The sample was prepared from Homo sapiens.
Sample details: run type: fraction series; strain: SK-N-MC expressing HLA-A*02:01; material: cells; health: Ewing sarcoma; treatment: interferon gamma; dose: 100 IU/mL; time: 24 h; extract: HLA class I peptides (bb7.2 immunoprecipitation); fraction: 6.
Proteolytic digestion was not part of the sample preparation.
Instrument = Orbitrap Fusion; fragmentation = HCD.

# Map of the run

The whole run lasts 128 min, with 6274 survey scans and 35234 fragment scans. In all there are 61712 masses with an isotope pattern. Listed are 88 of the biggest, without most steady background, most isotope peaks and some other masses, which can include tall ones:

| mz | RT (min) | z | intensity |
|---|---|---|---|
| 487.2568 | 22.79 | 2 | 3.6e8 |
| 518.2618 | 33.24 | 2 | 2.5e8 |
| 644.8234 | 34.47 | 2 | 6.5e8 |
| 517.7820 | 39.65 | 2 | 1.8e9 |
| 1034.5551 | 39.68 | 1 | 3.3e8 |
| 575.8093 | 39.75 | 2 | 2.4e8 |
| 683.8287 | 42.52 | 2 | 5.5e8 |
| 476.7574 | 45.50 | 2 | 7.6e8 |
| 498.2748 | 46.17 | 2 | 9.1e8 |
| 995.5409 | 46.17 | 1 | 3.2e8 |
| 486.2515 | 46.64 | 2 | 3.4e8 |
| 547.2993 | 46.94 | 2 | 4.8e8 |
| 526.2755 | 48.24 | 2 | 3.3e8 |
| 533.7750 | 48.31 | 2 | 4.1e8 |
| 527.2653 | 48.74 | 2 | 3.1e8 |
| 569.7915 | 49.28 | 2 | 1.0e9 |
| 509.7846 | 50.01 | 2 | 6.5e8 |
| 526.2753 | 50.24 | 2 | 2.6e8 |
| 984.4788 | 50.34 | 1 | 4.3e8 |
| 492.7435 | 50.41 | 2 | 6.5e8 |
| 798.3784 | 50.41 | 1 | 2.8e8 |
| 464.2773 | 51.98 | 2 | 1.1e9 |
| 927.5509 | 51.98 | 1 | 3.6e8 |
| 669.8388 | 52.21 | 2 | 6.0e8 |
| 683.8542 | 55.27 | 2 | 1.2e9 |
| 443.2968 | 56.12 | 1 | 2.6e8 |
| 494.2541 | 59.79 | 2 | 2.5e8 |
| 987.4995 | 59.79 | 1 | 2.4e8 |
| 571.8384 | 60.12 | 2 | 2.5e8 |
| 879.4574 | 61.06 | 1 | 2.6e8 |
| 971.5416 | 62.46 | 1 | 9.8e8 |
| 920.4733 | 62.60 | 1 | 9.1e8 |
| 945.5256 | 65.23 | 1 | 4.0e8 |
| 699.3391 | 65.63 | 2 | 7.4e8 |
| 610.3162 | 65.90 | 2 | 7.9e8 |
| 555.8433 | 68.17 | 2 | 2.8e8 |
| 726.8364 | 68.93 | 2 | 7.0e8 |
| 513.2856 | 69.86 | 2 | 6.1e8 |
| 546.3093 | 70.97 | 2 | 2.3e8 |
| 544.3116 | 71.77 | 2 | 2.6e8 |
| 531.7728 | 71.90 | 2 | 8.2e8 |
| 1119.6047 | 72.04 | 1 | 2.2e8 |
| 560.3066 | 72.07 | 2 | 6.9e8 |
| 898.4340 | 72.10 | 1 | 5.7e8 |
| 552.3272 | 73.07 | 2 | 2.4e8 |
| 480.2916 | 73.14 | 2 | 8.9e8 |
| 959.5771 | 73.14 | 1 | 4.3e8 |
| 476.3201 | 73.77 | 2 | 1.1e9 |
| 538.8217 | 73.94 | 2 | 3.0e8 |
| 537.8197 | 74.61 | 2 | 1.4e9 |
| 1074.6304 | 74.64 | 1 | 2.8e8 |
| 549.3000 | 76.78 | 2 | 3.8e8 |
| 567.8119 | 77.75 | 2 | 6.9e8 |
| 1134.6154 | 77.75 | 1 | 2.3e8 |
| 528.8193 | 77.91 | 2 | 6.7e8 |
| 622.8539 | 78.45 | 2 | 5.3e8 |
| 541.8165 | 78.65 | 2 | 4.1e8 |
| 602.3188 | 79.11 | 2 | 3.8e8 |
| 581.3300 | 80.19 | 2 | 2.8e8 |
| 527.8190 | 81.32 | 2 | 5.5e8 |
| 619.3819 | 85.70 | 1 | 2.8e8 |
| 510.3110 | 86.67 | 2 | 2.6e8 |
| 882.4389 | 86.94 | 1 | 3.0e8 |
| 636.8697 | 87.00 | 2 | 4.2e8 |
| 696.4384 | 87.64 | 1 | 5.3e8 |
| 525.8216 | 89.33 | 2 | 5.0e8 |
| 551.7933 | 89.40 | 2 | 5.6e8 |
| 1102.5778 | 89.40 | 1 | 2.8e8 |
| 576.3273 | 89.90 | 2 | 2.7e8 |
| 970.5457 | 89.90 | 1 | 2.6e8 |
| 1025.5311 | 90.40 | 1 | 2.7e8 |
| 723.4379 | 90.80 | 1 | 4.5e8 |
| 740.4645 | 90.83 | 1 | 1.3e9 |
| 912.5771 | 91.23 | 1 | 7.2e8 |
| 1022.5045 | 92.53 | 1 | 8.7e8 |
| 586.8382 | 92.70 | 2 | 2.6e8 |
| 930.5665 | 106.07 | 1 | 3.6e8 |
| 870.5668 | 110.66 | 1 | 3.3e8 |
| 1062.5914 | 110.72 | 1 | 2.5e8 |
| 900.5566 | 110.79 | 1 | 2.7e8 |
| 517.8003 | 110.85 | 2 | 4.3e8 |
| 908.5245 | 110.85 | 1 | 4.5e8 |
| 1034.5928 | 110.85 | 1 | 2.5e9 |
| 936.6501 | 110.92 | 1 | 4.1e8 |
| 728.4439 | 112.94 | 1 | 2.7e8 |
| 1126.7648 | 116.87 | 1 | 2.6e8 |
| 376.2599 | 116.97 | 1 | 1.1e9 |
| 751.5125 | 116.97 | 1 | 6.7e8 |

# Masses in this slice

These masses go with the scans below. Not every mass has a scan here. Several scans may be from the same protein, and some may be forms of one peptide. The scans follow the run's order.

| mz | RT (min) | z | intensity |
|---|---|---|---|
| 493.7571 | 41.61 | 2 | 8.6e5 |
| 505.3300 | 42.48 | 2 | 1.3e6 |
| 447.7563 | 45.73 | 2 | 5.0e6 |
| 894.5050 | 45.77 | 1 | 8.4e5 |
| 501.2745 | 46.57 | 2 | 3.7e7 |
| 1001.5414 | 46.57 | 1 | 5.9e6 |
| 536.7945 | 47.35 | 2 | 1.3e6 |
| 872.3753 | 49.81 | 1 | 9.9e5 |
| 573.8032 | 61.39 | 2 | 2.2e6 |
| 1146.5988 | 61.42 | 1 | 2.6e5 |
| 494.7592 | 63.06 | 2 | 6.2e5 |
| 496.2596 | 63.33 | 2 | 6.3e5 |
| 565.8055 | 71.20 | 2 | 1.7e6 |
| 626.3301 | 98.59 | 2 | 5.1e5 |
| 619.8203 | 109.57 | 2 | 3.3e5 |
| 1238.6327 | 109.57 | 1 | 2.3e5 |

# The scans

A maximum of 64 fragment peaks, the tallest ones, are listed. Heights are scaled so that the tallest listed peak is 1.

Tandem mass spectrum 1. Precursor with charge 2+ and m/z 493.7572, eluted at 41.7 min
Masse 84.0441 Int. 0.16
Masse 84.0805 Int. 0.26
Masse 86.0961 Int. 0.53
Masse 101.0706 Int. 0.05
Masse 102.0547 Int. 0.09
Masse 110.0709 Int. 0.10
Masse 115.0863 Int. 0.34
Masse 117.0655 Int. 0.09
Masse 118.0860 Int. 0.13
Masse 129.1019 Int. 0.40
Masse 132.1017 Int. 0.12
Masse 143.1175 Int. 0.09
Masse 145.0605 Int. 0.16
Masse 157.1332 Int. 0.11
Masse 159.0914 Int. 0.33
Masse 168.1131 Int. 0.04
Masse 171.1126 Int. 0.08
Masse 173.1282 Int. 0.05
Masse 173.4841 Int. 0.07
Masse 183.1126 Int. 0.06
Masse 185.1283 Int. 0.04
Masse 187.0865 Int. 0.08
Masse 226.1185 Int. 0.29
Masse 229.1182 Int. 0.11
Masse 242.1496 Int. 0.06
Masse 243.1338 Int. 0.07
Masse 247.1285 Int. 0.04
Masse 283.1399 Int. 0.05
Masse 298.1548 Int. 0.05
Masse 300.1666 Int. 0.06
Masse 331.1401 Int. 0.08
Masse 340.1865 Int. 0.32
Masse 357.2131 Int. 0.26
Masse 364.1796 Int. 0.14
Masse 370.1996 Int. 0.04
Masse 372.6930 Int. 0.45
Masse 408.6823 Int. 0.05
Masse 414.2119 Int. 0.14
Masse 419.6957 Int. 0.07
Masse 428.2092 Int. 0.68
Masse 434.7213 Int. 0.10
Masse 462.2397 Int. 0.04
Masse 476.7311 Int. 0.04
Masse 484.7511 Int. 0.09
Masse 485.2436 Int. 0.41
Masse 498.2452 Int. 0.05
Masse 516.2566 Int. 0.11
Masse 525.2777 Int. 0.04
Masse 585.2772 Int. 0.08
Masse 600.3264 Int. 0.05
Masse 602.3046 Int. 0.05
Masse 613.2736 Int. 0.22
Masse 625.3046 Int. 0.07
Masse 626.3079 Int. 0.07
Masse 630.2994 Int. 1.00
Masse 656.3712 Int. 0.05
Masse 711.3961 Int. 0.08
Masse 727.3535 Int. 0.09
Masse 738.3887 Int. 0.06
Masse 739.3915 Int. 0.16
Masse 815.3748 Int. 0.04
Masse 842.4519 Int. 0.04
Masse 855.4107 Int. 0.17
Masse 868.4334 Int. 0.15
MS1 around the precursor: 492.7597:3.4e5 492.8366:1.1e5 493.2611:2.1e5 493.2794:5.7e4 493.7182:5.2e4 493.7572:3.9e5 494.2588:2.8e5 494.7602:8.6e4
Suggested sequence: SGWKGNPQL, secure
Peak identities: [(132.1017, "y1"), (357.2131, "y3"), (656.3712, "y6"), (842.4519, "y7"), (145.0605, "b2"), (331.1401, "b3"), (516.2566, "b5"), (630.2994, "b6"), (727.3535, "b7"), (364.1796, "b7^2+"), (855.4107, "b8"), (428.2092, "b8^2+"), (242.1496, "y2-H2O"), (243.1338, "y2-NH3"), (340.1865, "y3-NH3"), (498.2452, "b5-H2O"), (613.2736, "b6-NH3"), (419.6957, "b8-NH3^2+"), (117.0655, "a2"), (602.3046, "a6"), (484.7511, "precursor-H2O^2+"), (485.2436, "precursor-NH3^2+"), (226.1185, "int PQ"), (300.1666, "int KGN"), (84.0441, "imm. Q-NH3"), (84.0805, "imm. K-NH3"), (86.0961, "imm. L/I"), (101.0706, "imm. Q"), (159.0914, "imm. W")]

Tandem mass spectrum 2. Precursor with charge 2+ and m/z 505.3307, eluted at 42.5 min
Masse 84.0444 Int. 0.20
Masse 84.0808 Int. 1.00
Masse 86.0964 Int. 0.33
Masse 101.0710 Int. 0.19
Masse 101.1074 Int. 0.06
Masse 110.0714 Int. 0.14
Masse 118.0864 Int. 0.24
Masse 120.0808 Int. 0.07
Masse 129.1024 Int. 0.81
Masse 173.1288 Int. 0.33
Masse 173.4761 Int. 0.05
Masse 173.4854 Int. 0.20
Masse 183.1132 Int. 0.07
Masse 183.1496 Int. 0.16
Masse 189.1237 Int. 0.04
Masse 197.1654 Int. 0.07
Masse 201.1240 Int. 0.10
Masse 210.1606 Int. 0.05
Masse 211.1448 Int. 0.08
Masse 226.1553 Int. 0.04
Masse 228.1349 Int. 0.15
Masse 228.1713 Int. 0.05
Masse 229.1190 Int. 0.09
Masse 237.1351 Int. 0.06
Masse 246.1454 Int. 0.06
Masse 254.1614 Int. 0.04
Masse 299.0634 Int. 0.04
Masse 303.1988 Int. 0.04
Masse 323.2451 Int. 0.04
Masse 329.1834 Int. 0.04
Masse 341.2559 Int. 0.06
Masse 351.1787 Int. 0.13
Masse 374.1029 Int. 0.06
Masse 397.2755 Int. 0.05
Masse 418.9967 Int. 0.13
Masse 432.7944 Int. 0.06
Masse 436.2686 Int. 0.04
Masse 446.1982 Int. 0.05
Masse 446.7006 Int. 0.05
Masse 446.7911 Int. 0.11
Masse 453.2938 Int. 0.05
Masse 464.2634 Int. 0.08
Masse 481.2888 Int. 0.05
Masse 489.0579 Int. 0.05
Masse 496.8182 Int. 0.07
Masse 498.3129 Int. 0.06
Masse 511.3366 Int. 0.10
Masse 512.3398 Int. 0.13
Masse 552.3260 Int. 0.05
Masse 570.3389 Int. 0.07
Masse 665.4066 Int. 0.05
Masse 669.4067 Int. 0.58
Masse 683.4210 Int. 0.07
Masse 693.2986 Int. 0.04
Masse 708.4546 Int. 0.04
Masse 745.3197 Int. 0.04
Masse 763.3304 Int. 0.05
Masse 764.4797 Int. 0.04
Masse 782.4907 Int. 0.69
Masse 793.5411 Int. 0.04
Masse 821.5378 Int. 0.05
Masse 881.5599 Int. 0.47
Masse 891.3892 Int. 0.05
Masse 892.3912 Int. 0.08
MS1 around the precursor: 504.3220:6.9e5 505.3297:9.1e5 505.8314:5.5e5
Suggested sequence: KVLPRNIAV, secure
Peak identities: [(118.0864, "y1"), (189.1237, "y2"), (669.4067, "y6"), (782.4907, "y7"), (881.5599, "y8"), (228.1713, "b2"), (341.2559, "b3"), (708.4546, "b6"), (821.5378, "b7"), (446.7911, "b8^2+"), (210.1606, "b2-H2O"), (211.1448, "b2-NH3"), (323.2451, "b3-H2O"), (101.1074, "a1"), (793.5411, "a7"), (496.8182, "precursor-NH3^2+"), (481.2888, "int LPRN"), (552.3260, "int PRNIA"), (84.0808, "imm. K-NH3"), (86.0964, "imm. L/I")]

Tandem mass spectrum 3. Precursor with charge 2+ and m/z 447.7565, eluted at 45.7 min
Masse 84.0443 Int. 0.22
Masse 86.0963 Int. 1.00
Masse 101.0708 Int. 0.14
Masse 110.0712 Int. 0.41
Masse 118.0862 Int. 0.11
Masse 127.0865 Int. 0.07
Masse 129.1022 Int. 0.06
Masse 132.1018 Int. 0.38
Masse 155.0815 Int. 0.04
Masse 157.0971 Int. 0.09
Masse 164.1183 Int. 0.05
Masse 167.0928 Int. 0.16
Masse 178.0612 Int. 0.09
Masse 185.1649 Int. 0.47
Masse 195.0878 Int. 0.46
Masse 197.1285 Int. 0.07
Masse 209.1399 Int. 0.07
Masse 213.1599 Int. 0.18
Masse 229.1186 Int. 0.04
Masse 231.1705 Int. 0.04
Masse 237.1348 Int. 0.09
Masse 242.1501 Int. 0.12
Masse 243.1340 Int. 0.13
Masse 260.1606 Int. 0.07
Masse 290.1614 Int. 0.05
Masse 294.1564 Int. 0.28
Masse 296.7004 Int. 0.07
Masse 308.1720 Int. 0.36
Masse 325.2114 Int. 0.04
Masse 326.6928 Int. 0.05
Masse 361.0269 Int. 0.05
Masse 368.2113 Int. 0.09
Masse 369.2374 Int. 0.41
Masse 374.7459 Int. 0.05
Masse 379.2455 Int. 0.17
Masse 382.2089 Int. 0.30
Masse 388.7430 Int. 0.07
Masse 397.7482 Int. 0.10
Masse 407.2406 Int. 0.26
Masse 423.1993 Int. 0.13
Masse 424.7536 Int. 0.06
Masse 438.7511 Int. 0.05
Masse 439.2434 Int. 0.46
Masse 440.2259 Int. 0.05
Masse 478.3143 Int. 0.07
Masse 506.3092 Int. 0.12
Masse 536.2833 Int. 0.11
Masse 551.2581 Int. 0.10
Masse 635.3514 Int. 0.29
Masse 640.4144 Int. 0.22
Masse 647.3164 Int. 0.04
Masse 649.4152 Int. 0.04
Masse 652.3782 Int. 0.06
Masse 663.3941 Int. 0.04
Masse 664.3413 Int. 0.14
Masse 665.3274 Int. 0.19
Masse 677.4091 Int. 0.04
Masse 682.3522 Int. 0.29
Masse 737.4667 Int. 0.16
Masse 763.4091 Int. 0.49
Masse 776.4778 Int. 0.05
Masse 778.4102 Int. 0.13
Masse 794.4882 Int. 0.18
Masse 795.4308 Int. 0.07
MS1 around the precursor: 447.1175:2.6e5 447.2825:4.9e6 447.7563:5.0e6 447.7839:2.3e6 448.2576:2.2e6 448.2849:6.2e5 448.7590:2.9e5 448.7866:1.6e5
Suggested sequence: VLGHVEQL, secure
Peak identities: [(132.1018, "y1"), (260.1606, "y2"), (682.3522, "y6"), (795.4308, "y7"), (213.1599, "b2"), (407.2406, "b4"), (506.3092, "b5"), (635.3514, "b6"), (763.4091, "b7"), (382.2089, "b7^2+"), (242.1501, "y2-H2O"), (243.1340, "y2-NH3"), (664.3413, "y6-H2O"), (665.3274, "y6-NH3"), (778.4102, "y7-NH3"), (185.1649, "a2"), (379.2455, "a4"), (478.3143, "a5"), (438.7511, "precursor-H2O^2+"), (439.2434, "precursor-NH3^2+"), (167.0928, "int GH-CO"), (195.0878, "int GH"), (209.1399, "int HV-CO"), (229.1186, "int VE"), (237.1348, "int HV"), (294.1564, "int GHV"), (308.1720, "int LGH"), (423.1993, "int GHVE"), (84.0443, "imm. E-H2O"), (86.0963, "imm. L/I"), (101.0708, "imm. Q"), (110.0712, "imm. H")]

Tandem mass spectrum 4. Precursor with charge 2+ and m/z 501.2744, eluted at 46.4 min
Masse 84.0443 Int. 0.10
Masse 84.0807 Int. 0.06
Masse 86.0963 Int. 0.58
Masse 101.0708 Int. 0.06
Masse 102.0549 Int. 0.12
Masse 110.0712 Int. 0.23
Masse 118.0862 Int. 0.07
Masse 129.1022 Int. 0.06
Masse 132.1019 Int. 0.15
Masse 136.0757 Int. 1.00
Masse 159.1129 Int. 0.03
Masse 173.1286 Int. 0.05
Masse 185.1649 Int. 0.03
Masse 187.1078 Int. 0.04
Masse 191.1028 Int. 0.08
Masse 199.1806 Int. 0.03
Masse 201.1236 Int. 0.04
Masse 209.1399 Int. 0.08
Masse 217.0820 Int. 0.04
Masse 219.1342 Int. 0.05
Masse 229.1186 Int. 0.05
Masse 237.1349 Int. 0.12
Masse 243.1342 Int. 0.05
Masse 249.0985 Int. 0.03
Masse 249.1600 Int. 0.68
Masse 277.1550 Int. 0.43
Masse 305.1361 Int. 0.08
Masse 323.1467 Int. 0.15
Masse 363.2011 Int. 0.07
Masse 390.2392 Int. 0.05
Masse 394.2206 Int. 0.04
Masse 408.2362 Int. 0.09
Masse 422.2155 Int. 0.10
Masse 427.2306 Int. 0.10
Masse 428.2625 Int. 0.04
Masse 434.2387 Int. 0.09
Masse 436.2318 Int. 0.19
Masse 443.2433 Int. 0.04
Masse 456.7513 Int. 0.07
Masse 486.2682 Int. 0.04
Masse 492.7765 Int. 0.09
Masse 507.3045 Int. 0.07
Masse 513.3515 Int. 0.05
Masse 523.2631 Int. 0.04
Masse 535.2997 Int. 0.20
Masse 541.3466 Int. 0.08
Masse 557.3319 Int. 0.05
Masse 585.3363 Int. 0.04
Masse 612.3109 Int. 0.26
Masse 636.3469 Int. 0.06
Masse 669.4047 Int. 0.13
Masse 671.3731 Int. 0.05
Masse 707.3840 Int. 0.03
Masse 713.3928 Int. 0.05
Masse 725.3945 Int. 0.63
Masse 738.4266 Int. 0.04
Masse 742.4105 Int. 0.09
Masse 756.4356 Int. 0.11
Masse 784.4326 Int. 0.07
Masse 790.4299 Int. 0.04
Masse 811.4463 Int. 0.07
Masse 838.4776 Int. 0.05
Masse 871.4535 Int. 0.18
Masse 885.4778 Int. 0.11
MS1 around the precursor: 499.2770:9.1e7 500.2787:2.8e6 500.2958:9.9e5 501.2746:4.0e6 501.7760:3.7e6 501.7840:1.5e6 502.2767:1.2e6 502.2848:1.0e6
Suggested sequence: YLIGQHVTA, secure
Peak identities: [(191.1028, "y2"), (427.2306, "y4"), (612.3109, "y6"), (725.3945, "y7"), (363.2011, "y7^2+"), (838.4776, "y8"), (277.1550, "b2"), (390.2392, "b3"), (811.4463, "b7"), (456.7513, "b8^2+"), (707.3840, "y7-H2O"), (249.1600, "a2"), (173.1286, "int VT-CO"), (201.1236, "int VT"), (209.1399, "int HV-CO"), (237.1349, "int HV"), (323.1467, "int GQH"), (422.2155, "int GQHV"), (436.2318, "int IGQH"), (84.0443, "imm. Q-NH3"), (86.0963, "imm. L/I"), (101.0708, "imm. Q"), (110.0712, "imm. H"), (136.0757, "imm. Y")]
Likely interfering peptide: KLESVNAEL/2 at m/z 501.78, with y1 132.1019, b5 557.3319, b6 671.3731, b7 742.4105, b8 871.4535

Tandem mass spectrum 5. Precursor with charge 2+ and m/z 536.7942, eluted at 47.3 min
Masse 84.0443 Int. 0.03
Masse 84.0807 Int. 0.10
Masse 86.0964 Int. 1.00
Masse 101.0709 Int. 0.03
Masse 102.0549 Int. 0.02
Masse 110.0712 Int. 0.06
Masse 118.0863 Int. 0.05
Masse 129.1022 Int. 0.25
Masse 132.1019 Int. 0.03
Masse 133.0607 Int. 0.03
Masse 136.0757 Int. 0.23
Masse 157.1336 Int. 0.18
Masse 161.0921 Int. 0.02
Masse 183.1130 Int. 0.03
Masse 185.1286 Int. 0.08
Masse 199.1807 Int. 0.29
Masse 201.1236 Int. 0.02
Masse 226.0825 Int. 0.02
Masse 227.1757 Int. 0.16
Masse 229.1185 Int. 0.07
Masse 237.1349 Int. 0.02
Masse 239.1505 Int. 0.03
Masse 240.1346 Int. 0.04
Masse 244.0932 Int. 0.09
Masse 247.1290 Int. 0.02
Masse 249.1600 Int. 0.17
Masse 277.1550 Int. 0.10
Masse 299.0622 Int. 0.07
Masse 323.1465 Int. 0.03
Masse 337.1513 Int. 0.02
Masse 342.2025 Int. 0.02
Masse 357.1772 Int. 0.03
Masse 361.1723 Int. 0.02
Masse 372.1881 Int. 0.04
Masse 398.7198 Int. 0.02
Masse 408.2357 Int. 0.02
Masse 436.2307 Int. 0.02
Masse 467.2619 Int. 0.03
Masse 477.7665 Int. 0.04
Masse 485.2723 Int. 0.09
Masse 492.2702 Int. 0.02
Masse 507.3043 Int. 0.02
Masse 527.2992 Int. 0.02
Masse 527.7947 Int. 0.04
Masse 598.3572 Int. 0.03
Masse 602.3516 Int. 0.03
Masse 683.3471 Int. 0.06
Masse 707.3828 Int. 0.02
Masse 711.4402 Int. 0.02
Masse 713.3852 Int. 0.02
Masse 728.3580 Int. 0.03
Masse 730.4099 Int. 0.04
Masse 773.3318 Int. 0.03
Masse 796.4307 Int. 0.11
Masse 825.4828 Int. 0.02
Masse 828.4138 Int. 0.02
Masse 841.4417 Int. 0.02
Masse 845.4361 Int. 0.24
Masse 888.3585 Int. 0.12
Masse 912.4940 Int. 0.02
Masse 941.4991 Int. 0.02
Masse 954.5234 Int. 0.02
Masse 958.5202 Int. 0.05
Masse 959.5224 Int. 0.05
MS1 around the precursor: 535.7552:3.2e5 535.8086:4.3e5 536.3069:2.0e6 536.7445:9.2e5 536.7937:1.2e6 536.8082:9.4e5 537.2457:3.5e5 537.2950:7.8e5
Relative to scan 4, this peptide measures about 71.04 Da heavier. Recurring here: scan 4's b2. Moved by the same mass, divided by the ion's charge: that scan's b8^2+ to 492.2702 (b9^2+ here), y6 to 683.3471 (y7 here), y7 to 796.4307 (y8 here), y7^2+ to 398.7198 (y8^2+ here).
Suggested sequence: YLIGQHVTAA, uncertain
Peak identities: [(161.0921, "y2"), (683.3471, "y7"), (796.4307, "y8"), (398.7198, "y8^2+"), (277.1550, "b2"), (912.4940, "b8"), (492.2702, "b9^2+"), (249.1600, "a2"), (323.1465, "int GQH"), (436.2307, "int IGQH"), (84.0443, "imm. Q-NH3"), (86.0964, "imm. L/I"), (101.0709, "imm. Q"), (110.0712, "imm. H"), (136.0757, "imm. Y")]
Likely interfering peptide: ILDQKINEV/2 at m/z 536.31, with y1 118.0863, b2 227.1757, y2 247.1290, b3 342.2025, y3 361.1723, b5 598.3572, y5 602.3516, b6 711.4402, y6 730.4099, b7 825.4828, y7 845.4361, b8 954.5234, y8 958.5202

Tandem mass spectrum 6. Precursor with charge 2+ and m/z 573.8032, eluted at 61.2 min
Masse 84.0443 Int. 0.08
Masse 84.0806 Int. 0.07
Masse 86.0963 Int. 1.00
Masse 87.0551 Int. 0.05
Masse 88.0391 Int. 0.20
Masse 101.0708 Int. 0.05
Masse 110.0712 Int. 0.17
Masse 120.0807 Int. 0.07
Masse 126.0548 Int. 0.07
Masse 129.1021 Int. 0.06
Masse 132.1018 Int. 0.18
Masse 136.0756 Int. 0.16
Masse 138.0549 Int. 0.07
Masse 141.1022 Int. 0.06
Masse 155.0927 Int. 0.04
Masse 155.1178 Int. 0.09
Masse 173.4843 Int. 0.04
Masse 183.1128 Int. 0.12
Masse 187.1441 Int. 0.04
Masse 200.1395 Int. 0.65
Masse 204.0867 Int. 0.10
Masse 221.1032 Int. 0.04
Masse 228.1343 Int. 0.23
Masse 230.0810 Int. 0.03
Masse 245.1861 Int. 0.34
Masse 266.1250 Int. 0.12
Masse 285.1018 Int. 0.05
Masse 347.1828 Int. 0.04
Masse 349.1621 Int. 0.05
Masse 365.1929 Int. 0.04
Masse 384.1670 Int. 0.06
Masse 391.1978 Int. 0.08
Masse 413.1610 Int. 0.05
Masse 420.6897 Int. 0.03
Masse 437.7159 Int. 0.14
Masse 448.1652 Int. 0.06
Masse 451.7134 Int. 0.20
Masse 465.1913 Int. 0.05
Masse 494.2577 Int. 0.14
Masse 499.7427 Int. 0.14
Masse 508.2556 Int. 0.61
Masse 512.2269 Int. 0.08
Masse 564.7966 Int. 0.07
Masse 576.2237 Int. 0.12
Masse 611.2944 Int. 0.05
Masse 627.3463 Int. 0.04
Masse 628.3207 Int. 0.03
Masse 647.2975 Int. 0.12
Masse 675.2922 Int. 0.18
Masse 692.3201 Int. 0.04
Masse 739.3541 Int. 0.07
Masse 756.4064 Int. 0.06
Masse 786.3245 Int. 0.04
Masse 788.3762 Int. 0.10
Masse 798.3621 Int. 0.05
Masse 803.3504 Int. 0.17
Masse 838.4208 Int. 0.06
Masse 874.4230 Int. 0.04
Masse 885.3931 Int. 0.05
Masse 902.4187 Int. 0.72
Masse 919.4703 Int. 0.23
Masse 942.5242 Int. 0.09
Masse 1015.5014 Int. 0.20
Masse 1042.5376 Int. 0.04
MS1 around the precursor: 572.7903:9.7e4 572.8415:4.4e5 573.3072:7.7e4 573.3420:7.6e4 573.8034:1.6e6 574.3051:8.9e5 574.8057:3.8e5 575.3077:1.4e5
Suggested sequence: NLYM[+15.9949]HQVLI, secure
Peak identities: [(132.1018, "y1"), (245.1861, "y2"), (756.4064, "y6"), (919.4703, "y7"), (228.1343, "b2"), (391.1978, "b3"), (675.2922, "b5"), (803.3504, "b6"), (902.4187, "b7"), (451.7134, "b7^2+"), (1015.5014, "b8"), (508.2556, "b8^2+"), (611.2944, "b5-CH4SO"), (739.3541, "b6-CH4SO"), (786.3245, "b6-NH3"), (838.4208, "b7-CH4SO"), (885.3931, "b7-NH3"), (499.7427, "b8-NH3^2+"), (87.0551, "a1"), (200.1395, "a2"), (647.2975, "a5"), (874.4230, "a7"), (564.7966, "precursor-H2O^2+"), (266.1250, "int HQ"), (285.1018, "int M[+15.9949]H"), (365.1929, "int HQV"), (413.1610, "int M[+15.9949]HQ"), (448.1652, "int YM[+15.9949]H"), (512.2269, "int M[+15.9949]HQV"), (576.2237, "int YM[+15.9949]HQ"), (84.0443, "imm. Q-NH3"), (86.0963, "imm. L/I"), (101.0708, "imm. Q"), (110.0712, "imm. H"), (136.0756, "imm. Y")]

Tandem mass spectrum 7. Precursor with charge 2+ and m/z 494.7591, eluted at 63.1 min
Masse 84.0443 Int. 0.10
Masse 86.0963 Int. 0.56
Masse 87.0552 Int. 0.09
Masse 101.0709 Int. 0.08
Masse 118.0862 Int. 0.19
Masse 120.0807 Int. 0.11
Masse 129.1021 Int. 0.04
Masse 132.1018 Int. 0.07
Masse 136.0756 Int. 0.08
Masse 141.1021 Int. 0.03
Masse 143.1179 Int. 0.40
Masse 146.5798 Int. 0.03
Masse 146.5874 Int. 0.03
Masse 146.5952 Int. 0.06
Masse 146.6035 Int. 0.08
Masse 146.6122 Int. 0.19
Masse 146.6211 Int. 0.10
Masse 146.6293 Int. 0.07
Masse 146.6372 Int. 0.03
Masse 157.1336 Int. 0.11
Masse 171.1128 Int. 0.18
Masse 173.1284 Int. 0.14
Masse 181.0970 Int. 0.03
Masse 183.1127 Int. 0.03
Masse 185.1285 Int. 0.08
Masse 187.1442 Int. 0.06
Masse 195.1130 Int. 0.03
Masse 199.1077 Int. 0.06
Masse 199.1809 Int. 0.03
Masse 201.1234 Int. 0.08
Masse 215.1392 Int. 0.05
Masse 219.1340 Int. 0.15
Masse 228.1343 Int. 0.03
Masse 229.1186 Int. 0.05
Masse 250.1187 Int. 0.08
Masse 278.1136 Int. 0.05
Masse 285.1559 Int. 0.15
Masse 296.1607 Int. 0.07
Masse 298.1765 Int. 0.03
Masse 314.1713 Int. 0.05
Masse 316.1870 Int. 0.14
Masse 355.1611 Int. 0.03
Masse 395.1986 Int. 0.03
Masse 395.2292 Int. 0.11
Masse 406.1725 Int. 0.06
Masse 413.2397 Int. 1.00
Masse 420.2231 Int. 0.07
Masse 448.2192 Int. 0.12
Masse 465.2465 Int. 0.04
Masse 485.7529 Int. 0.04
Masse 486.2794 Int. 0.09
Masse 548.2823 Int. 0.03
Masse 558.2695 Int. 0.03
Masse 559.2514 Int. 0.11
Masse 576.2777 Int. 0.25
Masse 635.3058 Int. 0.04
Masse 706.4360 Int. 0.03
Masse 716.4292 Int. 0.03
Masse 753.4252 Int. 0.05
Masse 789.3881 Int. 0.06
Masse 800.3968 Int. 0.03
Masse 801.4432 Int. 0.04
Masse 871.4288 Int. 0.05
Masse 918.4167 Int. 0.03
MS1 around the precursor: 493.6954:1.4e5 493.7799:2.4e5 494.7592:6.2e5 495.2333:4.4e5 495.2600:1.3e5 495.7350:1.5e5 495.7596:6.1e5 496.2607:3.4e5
Suggested sequence: GINYQPPTV, secure
Peak identities: [(118.0862, "y1"), (219.1340, "y2"), (316.1870, "y3"), (413.2397, "y4"), (171.1128, "b2"), (285.1559, "b3"), (448.2192, "b4"), (576.2777, "b5"), (871.4288, "b8"), (201.1234, "y2-H2O"), (298.1765, "y3-H2O"), (395.2292, "y4-H2O"), (800.3968, "y7-H2O"), (558.2695, "b5-H2O"), (559.2514, "b5-NH3"), (143.1179, "a2"), (420.2231, "a4"), (548.2823, "a5"), (485.7529, "precursor-H2O^2+"), (181.0970, "int PT-H2O"), (195.1130, "int PP"), (199.1077, "int PT"), (228.1343, "int IN"), (250.1187, "int NY-CO"), (278.1136, "int NY"), (296.1607, "int PPT"), (406.1725, "int NYQ"), (84.0443, "imm. Q-NH3"), (86.0963, "imm. L/I"), (87.0552, "imm. N"), (101.0709, "imm. Q"), (136.0756, "imm. Y")]

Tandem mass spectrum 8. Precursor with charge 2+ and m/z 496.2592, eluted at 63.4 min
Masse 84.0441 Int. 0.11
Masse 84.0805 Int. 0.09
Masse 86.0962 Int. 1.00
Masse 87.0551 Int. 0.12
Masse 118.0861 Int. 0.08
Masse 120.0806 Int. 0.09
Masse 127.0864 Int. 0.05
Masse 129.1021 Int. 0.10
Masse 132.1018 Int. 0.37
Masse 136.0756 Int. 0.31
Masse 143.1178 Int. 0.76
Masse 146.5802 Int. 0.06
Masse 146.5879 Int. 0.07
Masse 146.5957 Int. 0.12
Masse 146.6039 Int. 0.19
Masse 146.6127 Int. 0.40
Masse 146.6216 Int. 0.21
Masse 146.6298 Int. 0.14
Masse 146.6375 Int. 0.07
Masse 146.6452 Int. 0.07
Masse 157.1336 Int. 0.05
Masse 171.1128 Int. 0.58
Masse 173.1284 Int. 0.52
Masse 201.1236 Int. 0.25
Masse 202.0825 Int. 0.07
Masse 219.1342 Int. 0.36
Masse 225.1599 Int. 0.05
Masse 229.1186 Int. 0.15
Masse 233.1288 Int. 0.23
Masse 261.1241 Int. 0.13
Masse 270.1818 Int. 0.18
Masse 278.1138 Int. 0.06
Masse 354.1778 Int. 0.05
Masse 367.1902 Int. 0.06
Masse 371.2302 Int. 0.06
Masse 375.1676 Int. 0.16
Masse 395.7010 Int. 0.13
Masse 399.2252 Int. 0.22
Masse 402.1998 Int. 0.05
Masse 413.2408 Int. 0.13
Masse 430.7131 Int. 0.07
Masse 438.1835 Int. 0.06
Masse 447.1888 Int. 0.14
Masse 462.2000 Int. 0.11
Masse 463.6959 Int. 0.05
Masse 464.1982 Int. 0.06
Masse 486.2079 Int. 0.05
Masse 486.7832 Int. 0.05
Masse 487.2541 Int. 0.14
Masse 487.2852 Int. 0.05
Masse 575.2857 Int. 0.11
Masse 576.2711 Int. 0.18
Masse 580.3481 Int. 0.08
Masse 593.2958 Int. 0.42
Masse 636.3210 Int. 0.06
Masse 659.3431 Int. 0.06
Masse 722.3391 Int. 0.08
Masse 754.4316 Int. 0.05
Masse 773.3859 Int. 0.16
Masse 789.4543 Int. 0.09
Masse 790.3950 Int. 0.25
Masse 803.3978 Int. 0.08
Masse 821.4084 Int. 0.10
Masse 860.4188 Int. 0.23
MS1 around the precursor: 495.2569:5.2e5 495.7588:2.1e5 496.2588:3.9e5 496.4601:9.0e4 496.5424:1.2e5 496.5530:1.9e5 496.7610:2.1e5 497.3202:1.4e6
Suggested sequence: AVVEPYNSI, secure
Peak identities: [(132.1018, "y1"), (219.1342, "y2"), (593.2958, "y5"), (722.3391, "y6"), (821.4084, "y7"), (171.1128, "b2"), (270.1818, "b3"), (399.2252, "b4"), (659.3431, "b6"), (773.3859, "b7"), (860.4188, "b8"), (201.1236, "y2-H2O"), (575.2857, "y5-H2O"), (576.2711, "y5-NH3"), (803.3978, "y7-H2O"), (143.1178, "a2"), (371.2302, "a4"), (487.2541, "precursor-H2O^2+"), (202.0825, "int NS"), (229.1186, "int VE"), (233.1288, "int PY-CO"), (261.1241, "int PY"), (278.1138, "int YN"), (375.1676, "int PYN"), (462.2000, "int PYNS"), (84.0441, "imm. E-H2O"), (86.0962, "imm. L/I"), (87.0551, "imm. N"), (136.0756, "imm. Y")]

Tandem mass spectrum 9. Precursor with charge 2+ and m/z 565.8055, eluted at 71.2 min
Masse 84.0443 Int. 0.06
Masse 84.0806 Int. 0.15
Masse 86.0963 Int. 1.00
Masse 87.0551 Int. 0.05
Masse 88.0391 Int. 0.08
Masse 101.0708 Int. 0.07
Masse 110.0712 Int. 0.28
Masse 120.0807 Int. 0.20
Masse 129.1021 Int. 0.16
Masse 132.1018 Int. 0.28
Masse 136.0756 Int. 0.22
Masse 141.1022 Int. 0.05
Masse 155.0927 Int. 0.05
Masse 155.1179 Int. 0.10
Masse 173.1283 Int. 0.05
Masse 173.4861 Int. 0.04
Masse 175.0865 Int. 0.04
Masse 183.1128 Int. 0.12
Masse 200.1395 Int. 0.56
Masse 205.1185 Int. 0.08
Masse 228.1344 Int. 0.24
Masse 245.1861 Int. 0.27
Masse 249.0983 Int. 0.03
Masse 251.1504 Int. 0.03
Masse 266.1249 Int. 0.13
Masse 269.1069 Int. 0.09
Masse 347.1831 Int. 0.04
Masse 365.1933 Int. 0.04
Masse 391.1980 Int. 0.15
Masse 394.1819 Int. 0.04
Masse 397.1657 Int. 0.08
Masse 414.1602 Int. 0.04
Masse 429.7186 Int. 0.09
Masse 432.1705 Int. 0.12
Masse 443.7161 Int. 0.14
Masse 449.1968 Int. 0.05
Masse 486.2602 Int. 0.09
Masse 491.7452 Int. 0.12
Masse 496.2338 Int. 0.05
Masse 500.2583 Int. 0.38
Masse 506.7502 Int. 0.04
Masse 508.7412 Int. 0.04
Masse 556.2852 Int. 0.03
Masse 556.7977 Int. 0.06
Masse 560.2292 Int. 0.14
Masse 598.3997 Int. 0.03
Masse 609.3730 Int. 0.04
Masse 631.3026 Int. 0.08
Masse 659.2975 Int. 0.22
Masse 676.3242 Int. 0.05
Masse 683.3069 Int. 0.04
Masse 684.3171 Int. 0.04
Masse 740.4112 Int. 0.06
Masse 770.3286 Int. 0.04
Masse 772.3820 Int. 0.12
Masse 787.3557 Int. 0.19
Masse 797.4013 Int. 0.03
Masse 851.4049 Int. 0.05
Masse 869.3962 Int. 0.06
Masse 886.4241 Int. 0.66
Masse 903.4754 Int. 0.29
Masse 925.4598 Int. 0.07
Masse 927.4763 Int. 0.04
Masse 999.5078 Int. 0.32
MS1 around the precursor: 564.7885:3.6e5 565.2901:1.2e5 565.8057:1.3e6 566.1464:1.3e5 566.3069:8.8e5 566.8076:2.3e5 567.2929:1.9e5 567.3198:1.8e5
Relative to scan 6, the neutral mass is about 16.00 Da lighter. Shared peaks include scan 6's b2, b3, y1 and y2. Moved by the same mass, divided by the ion's charge: scan 6's b5 to 659.2975, b6 to 787.3557, b7 to 886.4241, b7^2+ to 443.7161, b8 to 999.5078.
Suggested sequence: NLYMHQVLI, secure
Peak identities: [(132.1018, "y1"), (245.1861, "y2"), (609.3730, "y5"), (740.4112, "y6"), (903.4754, "y7"), (228.1344, "b2"), (391.1980, "b3"), (659.2975, "b5"), (787.3557, "b6"), (394.1819, "b6^2+"), (886.4241, "b7"), (443.7161, "b7^2+"), (999.5078, "b8"), (500.2583, "b8^2+"), (770.3286, "b6-NH3"), (869.3962, "b7-NH3"), (491.7452, "b8-NH3^2+"), (87.0551, "a1"), (200.1395, "a2"), (631.3026, "a5"), (556.7977, "precursor-H2O^2+"), (266.1249, "int HQ"), (269.1069, "int MH"), (365.1933, "int HQV"), (397.1657, "int MHQ"), (432.1705, "int YMH"), (496.2338, "int MHQV"), (560.2292, "int YMHQ"), (84.0443, "imm. Q-NH3"), (86.0963, "imm. L/I"), (101.0708, "imm. Q"), (110.0712, "imm. H"), (136.0756, "imm. Y")]

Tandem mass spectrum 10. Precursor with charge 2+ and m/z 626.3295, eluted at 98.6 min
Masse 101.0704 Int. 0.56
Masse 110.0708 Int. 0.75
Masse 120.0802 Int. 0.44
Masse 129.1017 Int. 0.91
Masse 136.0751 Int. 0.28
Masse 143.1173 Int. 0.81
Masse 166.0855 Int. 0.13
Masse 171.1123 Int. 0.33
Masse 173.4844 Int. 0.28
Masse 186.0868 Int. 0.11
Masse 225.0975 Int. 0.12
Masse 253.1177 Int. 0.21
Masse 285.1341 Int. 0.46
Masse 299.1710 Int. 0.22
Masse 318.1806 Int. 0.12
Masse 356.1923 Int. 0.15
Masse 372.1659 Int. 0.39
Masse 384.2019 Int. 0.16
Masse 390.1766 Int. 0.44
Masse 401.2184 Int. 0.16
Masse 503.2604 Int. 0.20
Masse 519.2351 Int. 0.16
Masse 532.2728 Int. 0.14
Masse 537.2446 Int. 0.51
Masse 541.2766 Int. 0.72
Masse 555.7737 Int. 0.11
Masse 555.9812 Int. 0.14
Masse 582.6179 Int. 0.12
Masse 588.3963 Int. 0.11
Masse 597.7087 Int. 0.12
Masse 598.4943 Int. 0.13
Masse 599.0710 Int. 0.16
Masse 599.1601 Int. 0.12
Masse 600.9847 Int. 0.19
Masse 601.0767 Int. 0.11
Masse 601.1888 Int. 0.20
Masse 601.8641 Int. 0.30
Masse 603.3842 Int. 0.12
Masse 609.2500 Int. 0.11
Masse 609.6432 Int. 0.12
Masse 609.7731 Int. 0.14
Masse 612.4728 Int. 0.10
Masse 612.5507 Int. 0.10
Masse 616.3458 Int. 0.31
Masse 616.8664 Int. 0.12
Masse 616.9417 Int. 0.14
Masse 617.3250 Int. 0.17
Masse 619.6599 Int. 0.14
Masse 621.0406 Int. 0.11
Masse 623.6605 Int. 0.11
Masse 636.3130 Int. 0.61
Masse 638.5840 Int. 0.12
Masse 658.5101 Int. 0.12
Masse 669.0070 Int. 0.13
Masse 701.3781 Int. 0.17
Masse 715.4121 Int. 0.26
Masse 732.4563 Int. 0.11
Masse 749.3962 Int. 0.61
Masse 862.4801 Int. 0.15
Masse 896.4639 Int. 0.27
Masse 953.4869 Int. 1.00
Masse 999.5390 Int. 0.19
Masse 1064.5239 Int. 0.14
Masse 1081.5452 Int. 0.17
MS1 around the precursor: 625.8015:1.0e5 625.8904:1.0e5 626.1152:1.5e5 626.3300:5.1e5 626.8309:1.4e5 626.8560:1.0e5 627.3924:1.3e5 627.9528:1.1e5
Suggested sequence: GLQGFLVFHSF, secure
Peak identities: [(166.0855, "y1"), (253.1177, "y2"), (390.1766, "y3"), (537.2446, "y4"), (636.3130, "y5"), (749.3962, "y6"), (896.4639, "y7"), (953.4869, "y8"), (1081.5452, "y9"), (541.2766, "y9^2+"), (171.1123, "b2"), (299.1710, "b3"), (356.1923, "b4"), (503.2604, "b5"), (616.3458, "b6"), (715.4121, "b7"), (862.4801, "b8"), (999.5390, "b9"), (372.1659, "y3-H2O"), (519.2351, "y4-H2O"), (1064.5239, "y9-NH3"), (532.2728, "y9-H2O^2+"), (143.1173, "a2"), (617.3250, "precursor-H2O^2+"), (186.0868, "int QG"), (225.0975, "int HS"), (285.1341, "int FH"), (318.1806, "int GFL"), (384.2019, "int VFH"), (101.0704, "imm. Q"), (110.0708, "imm. H"), (120.0802, "imm. F")]

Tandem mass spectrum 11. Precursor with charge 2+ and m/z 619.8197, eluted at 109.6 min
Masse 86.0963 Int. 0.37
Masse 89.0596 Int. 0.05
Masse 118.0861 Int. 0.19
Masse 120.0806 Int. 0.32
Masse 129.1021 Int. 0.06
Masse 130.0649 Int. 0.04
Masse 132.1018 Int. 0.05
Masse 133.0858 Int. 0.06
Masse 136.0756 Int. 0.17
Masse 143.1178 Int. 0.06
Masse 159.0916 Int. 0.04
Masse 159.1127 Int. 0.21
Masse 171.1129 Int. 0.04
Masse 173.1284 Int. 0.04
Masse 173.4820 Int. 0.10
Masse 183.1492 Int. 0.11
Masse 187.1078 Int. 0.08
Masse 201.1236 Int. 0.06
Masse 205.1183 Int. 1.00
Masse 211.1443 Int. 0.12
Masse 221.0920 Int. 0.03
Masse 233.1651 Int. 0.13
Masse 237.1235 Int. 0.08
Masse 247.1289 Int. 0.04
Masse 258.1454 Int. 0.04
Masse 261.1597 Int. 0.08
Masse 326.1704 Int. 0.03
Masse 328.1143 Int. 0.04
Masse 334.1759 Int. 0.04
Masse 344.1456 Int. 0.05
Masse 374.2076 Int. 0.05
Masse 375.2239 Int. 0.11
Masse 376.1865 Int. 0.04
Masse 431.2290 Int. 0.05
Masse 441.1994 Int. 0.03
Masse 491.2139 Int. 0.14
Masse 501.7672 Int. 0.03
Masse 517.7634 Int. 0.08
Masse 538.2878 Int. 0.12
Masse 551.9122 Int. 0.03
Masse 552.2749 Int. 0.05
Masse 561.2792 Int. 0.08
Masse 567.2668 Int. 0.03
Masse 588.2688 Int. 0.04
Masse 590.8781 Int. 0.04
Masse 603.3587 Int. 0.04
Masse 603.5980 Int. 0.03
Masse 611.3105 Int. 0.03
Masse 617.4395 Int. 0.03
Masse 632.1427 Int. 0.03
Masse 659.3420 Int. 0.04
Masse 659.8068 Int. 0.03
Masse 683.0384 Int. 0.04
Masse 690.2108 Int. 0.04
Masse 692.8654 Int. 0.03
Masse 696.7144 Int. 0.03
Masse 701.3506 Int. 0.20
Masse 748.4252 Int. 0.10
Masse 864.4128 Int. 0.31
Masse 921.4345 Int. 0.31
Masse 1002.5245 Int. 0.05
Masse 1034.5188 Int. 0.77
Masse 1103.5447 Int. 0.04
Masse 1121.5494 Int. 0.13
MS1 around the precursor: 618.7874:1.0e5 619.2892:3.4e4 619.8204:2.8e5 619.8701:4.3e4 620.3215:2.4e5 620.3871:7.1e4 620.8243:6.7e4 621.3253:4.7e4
Suggested sequence: FLDDPLYGISV, secure
Peak identities: [(118.0861, "y1"), (205.1183, "y2"), (375.2239, "y4"), (538.2878, "y5"), (748.4252, "y7"), (261.1597, "b2"), (376.1865, "b3"), (491.2139, "b4"), (588.2688, "b5"), (701.3506, "b6"), (864.4128, "b7"), (921.4345, "b8"), (1034.5188, "b9"), (1121.5494, "b10"), (187.1078, "y2-H2O"), (1103.5447, "b10-H2O"), (233.1651, "a2"), (611.3105, "precursor-NH3^2+"), (143.1178, "int GI-CO"), (171.1129, "int GI"), (173.1284, "int IS-CO"), (183.1492, "int PL-CO"), (201.1236, "int IS"), (211.1443, "int PL"), (221.0920, "int YG"), (258.1454, "int GIS"), (326.1704, "int DPL"), (328.1143, "int DDP"), (334.1759, "int LYG"), (344.1456, "int LDD"), (374.2076, "int PLY"), (431.2290, "int PLYG"), (441.1994, "int LDDP"), (86.0963, "imm. L/I"), (120.0806, "imm. F"), (136.0756, "imm. Y")]

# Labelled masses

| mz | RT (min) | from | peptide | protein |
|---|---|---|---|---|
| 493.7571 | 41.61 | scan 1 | SGWKGNPQL | IDO1 |
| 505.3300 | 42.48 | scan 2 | KVLPRNIAV | IDO1 |
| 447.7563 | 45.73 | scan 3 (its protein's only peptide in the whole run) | VLGHVEQL | PHLDB1 (rests on one peptide) |
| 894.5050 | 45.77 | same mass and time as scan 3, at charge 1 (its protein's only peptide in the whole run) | VLGHVEQL | PHLDB1 (rests on one peptide) |
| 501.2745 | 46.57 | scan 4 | YLIGQHVTA | FBXO21 |
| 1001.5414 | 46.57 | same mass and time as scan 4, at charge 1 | YLIGQHVTA | FBXO21 |
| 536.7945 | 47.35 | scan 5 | YLIGQHVTAA (uncertain) | FBXO21, if the peptide is right |
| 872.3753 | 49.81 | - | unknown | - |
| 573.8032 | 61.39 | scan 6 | NLYM[+15.9949]HQVLI | FBXO21 |
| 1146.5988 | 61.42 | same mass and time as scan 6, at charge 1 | NLYM[+15.9949]HQVLI | FBXO21 |
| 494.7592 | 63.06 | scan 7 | GINYQPPTV | TUBA1B (or a close relative) |
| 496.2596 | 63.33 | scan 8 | AVVEPYNSI | TUBA1B (or a close relative) |
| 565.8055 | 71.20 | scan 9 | NLYMHQVLI | FBXO21 |
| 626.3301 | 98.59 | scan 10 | GLQGFLVFHSF | TUBA1B (or a close relative) |
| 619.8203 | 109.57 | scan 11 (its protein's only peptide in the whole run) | FLDDPLYGISV | FSIP1 (rests on one peptide) |
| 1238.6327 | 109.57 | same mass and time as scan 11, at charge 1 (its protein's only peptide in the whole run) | FLDDPLYGISV | FSIP1 (rests on one peptide) |

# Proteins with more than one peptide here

- Scans 1 and 2: 2 peptides of Indoleamine 2,3-dioxygenase 1 (IDO1, P14902). These scans cover residues 101-109 and 235-243 of its 403 residues.
- Scans 4, 6 and 9: 2 peptides of F-box only protein 21 (FBXO21, O94952). These scans cover residues 287-295 and 365-373 of its 628 residues. Scan 5 may belong here too.
- Scans 7, 8 and 10: 3 peptides of Tubulin alpha-1B chain (TUBA1B, P68363). These scans cover residues 131-141, 180-188 and 354-362 of its 451 residues. Each could also come from a close relative.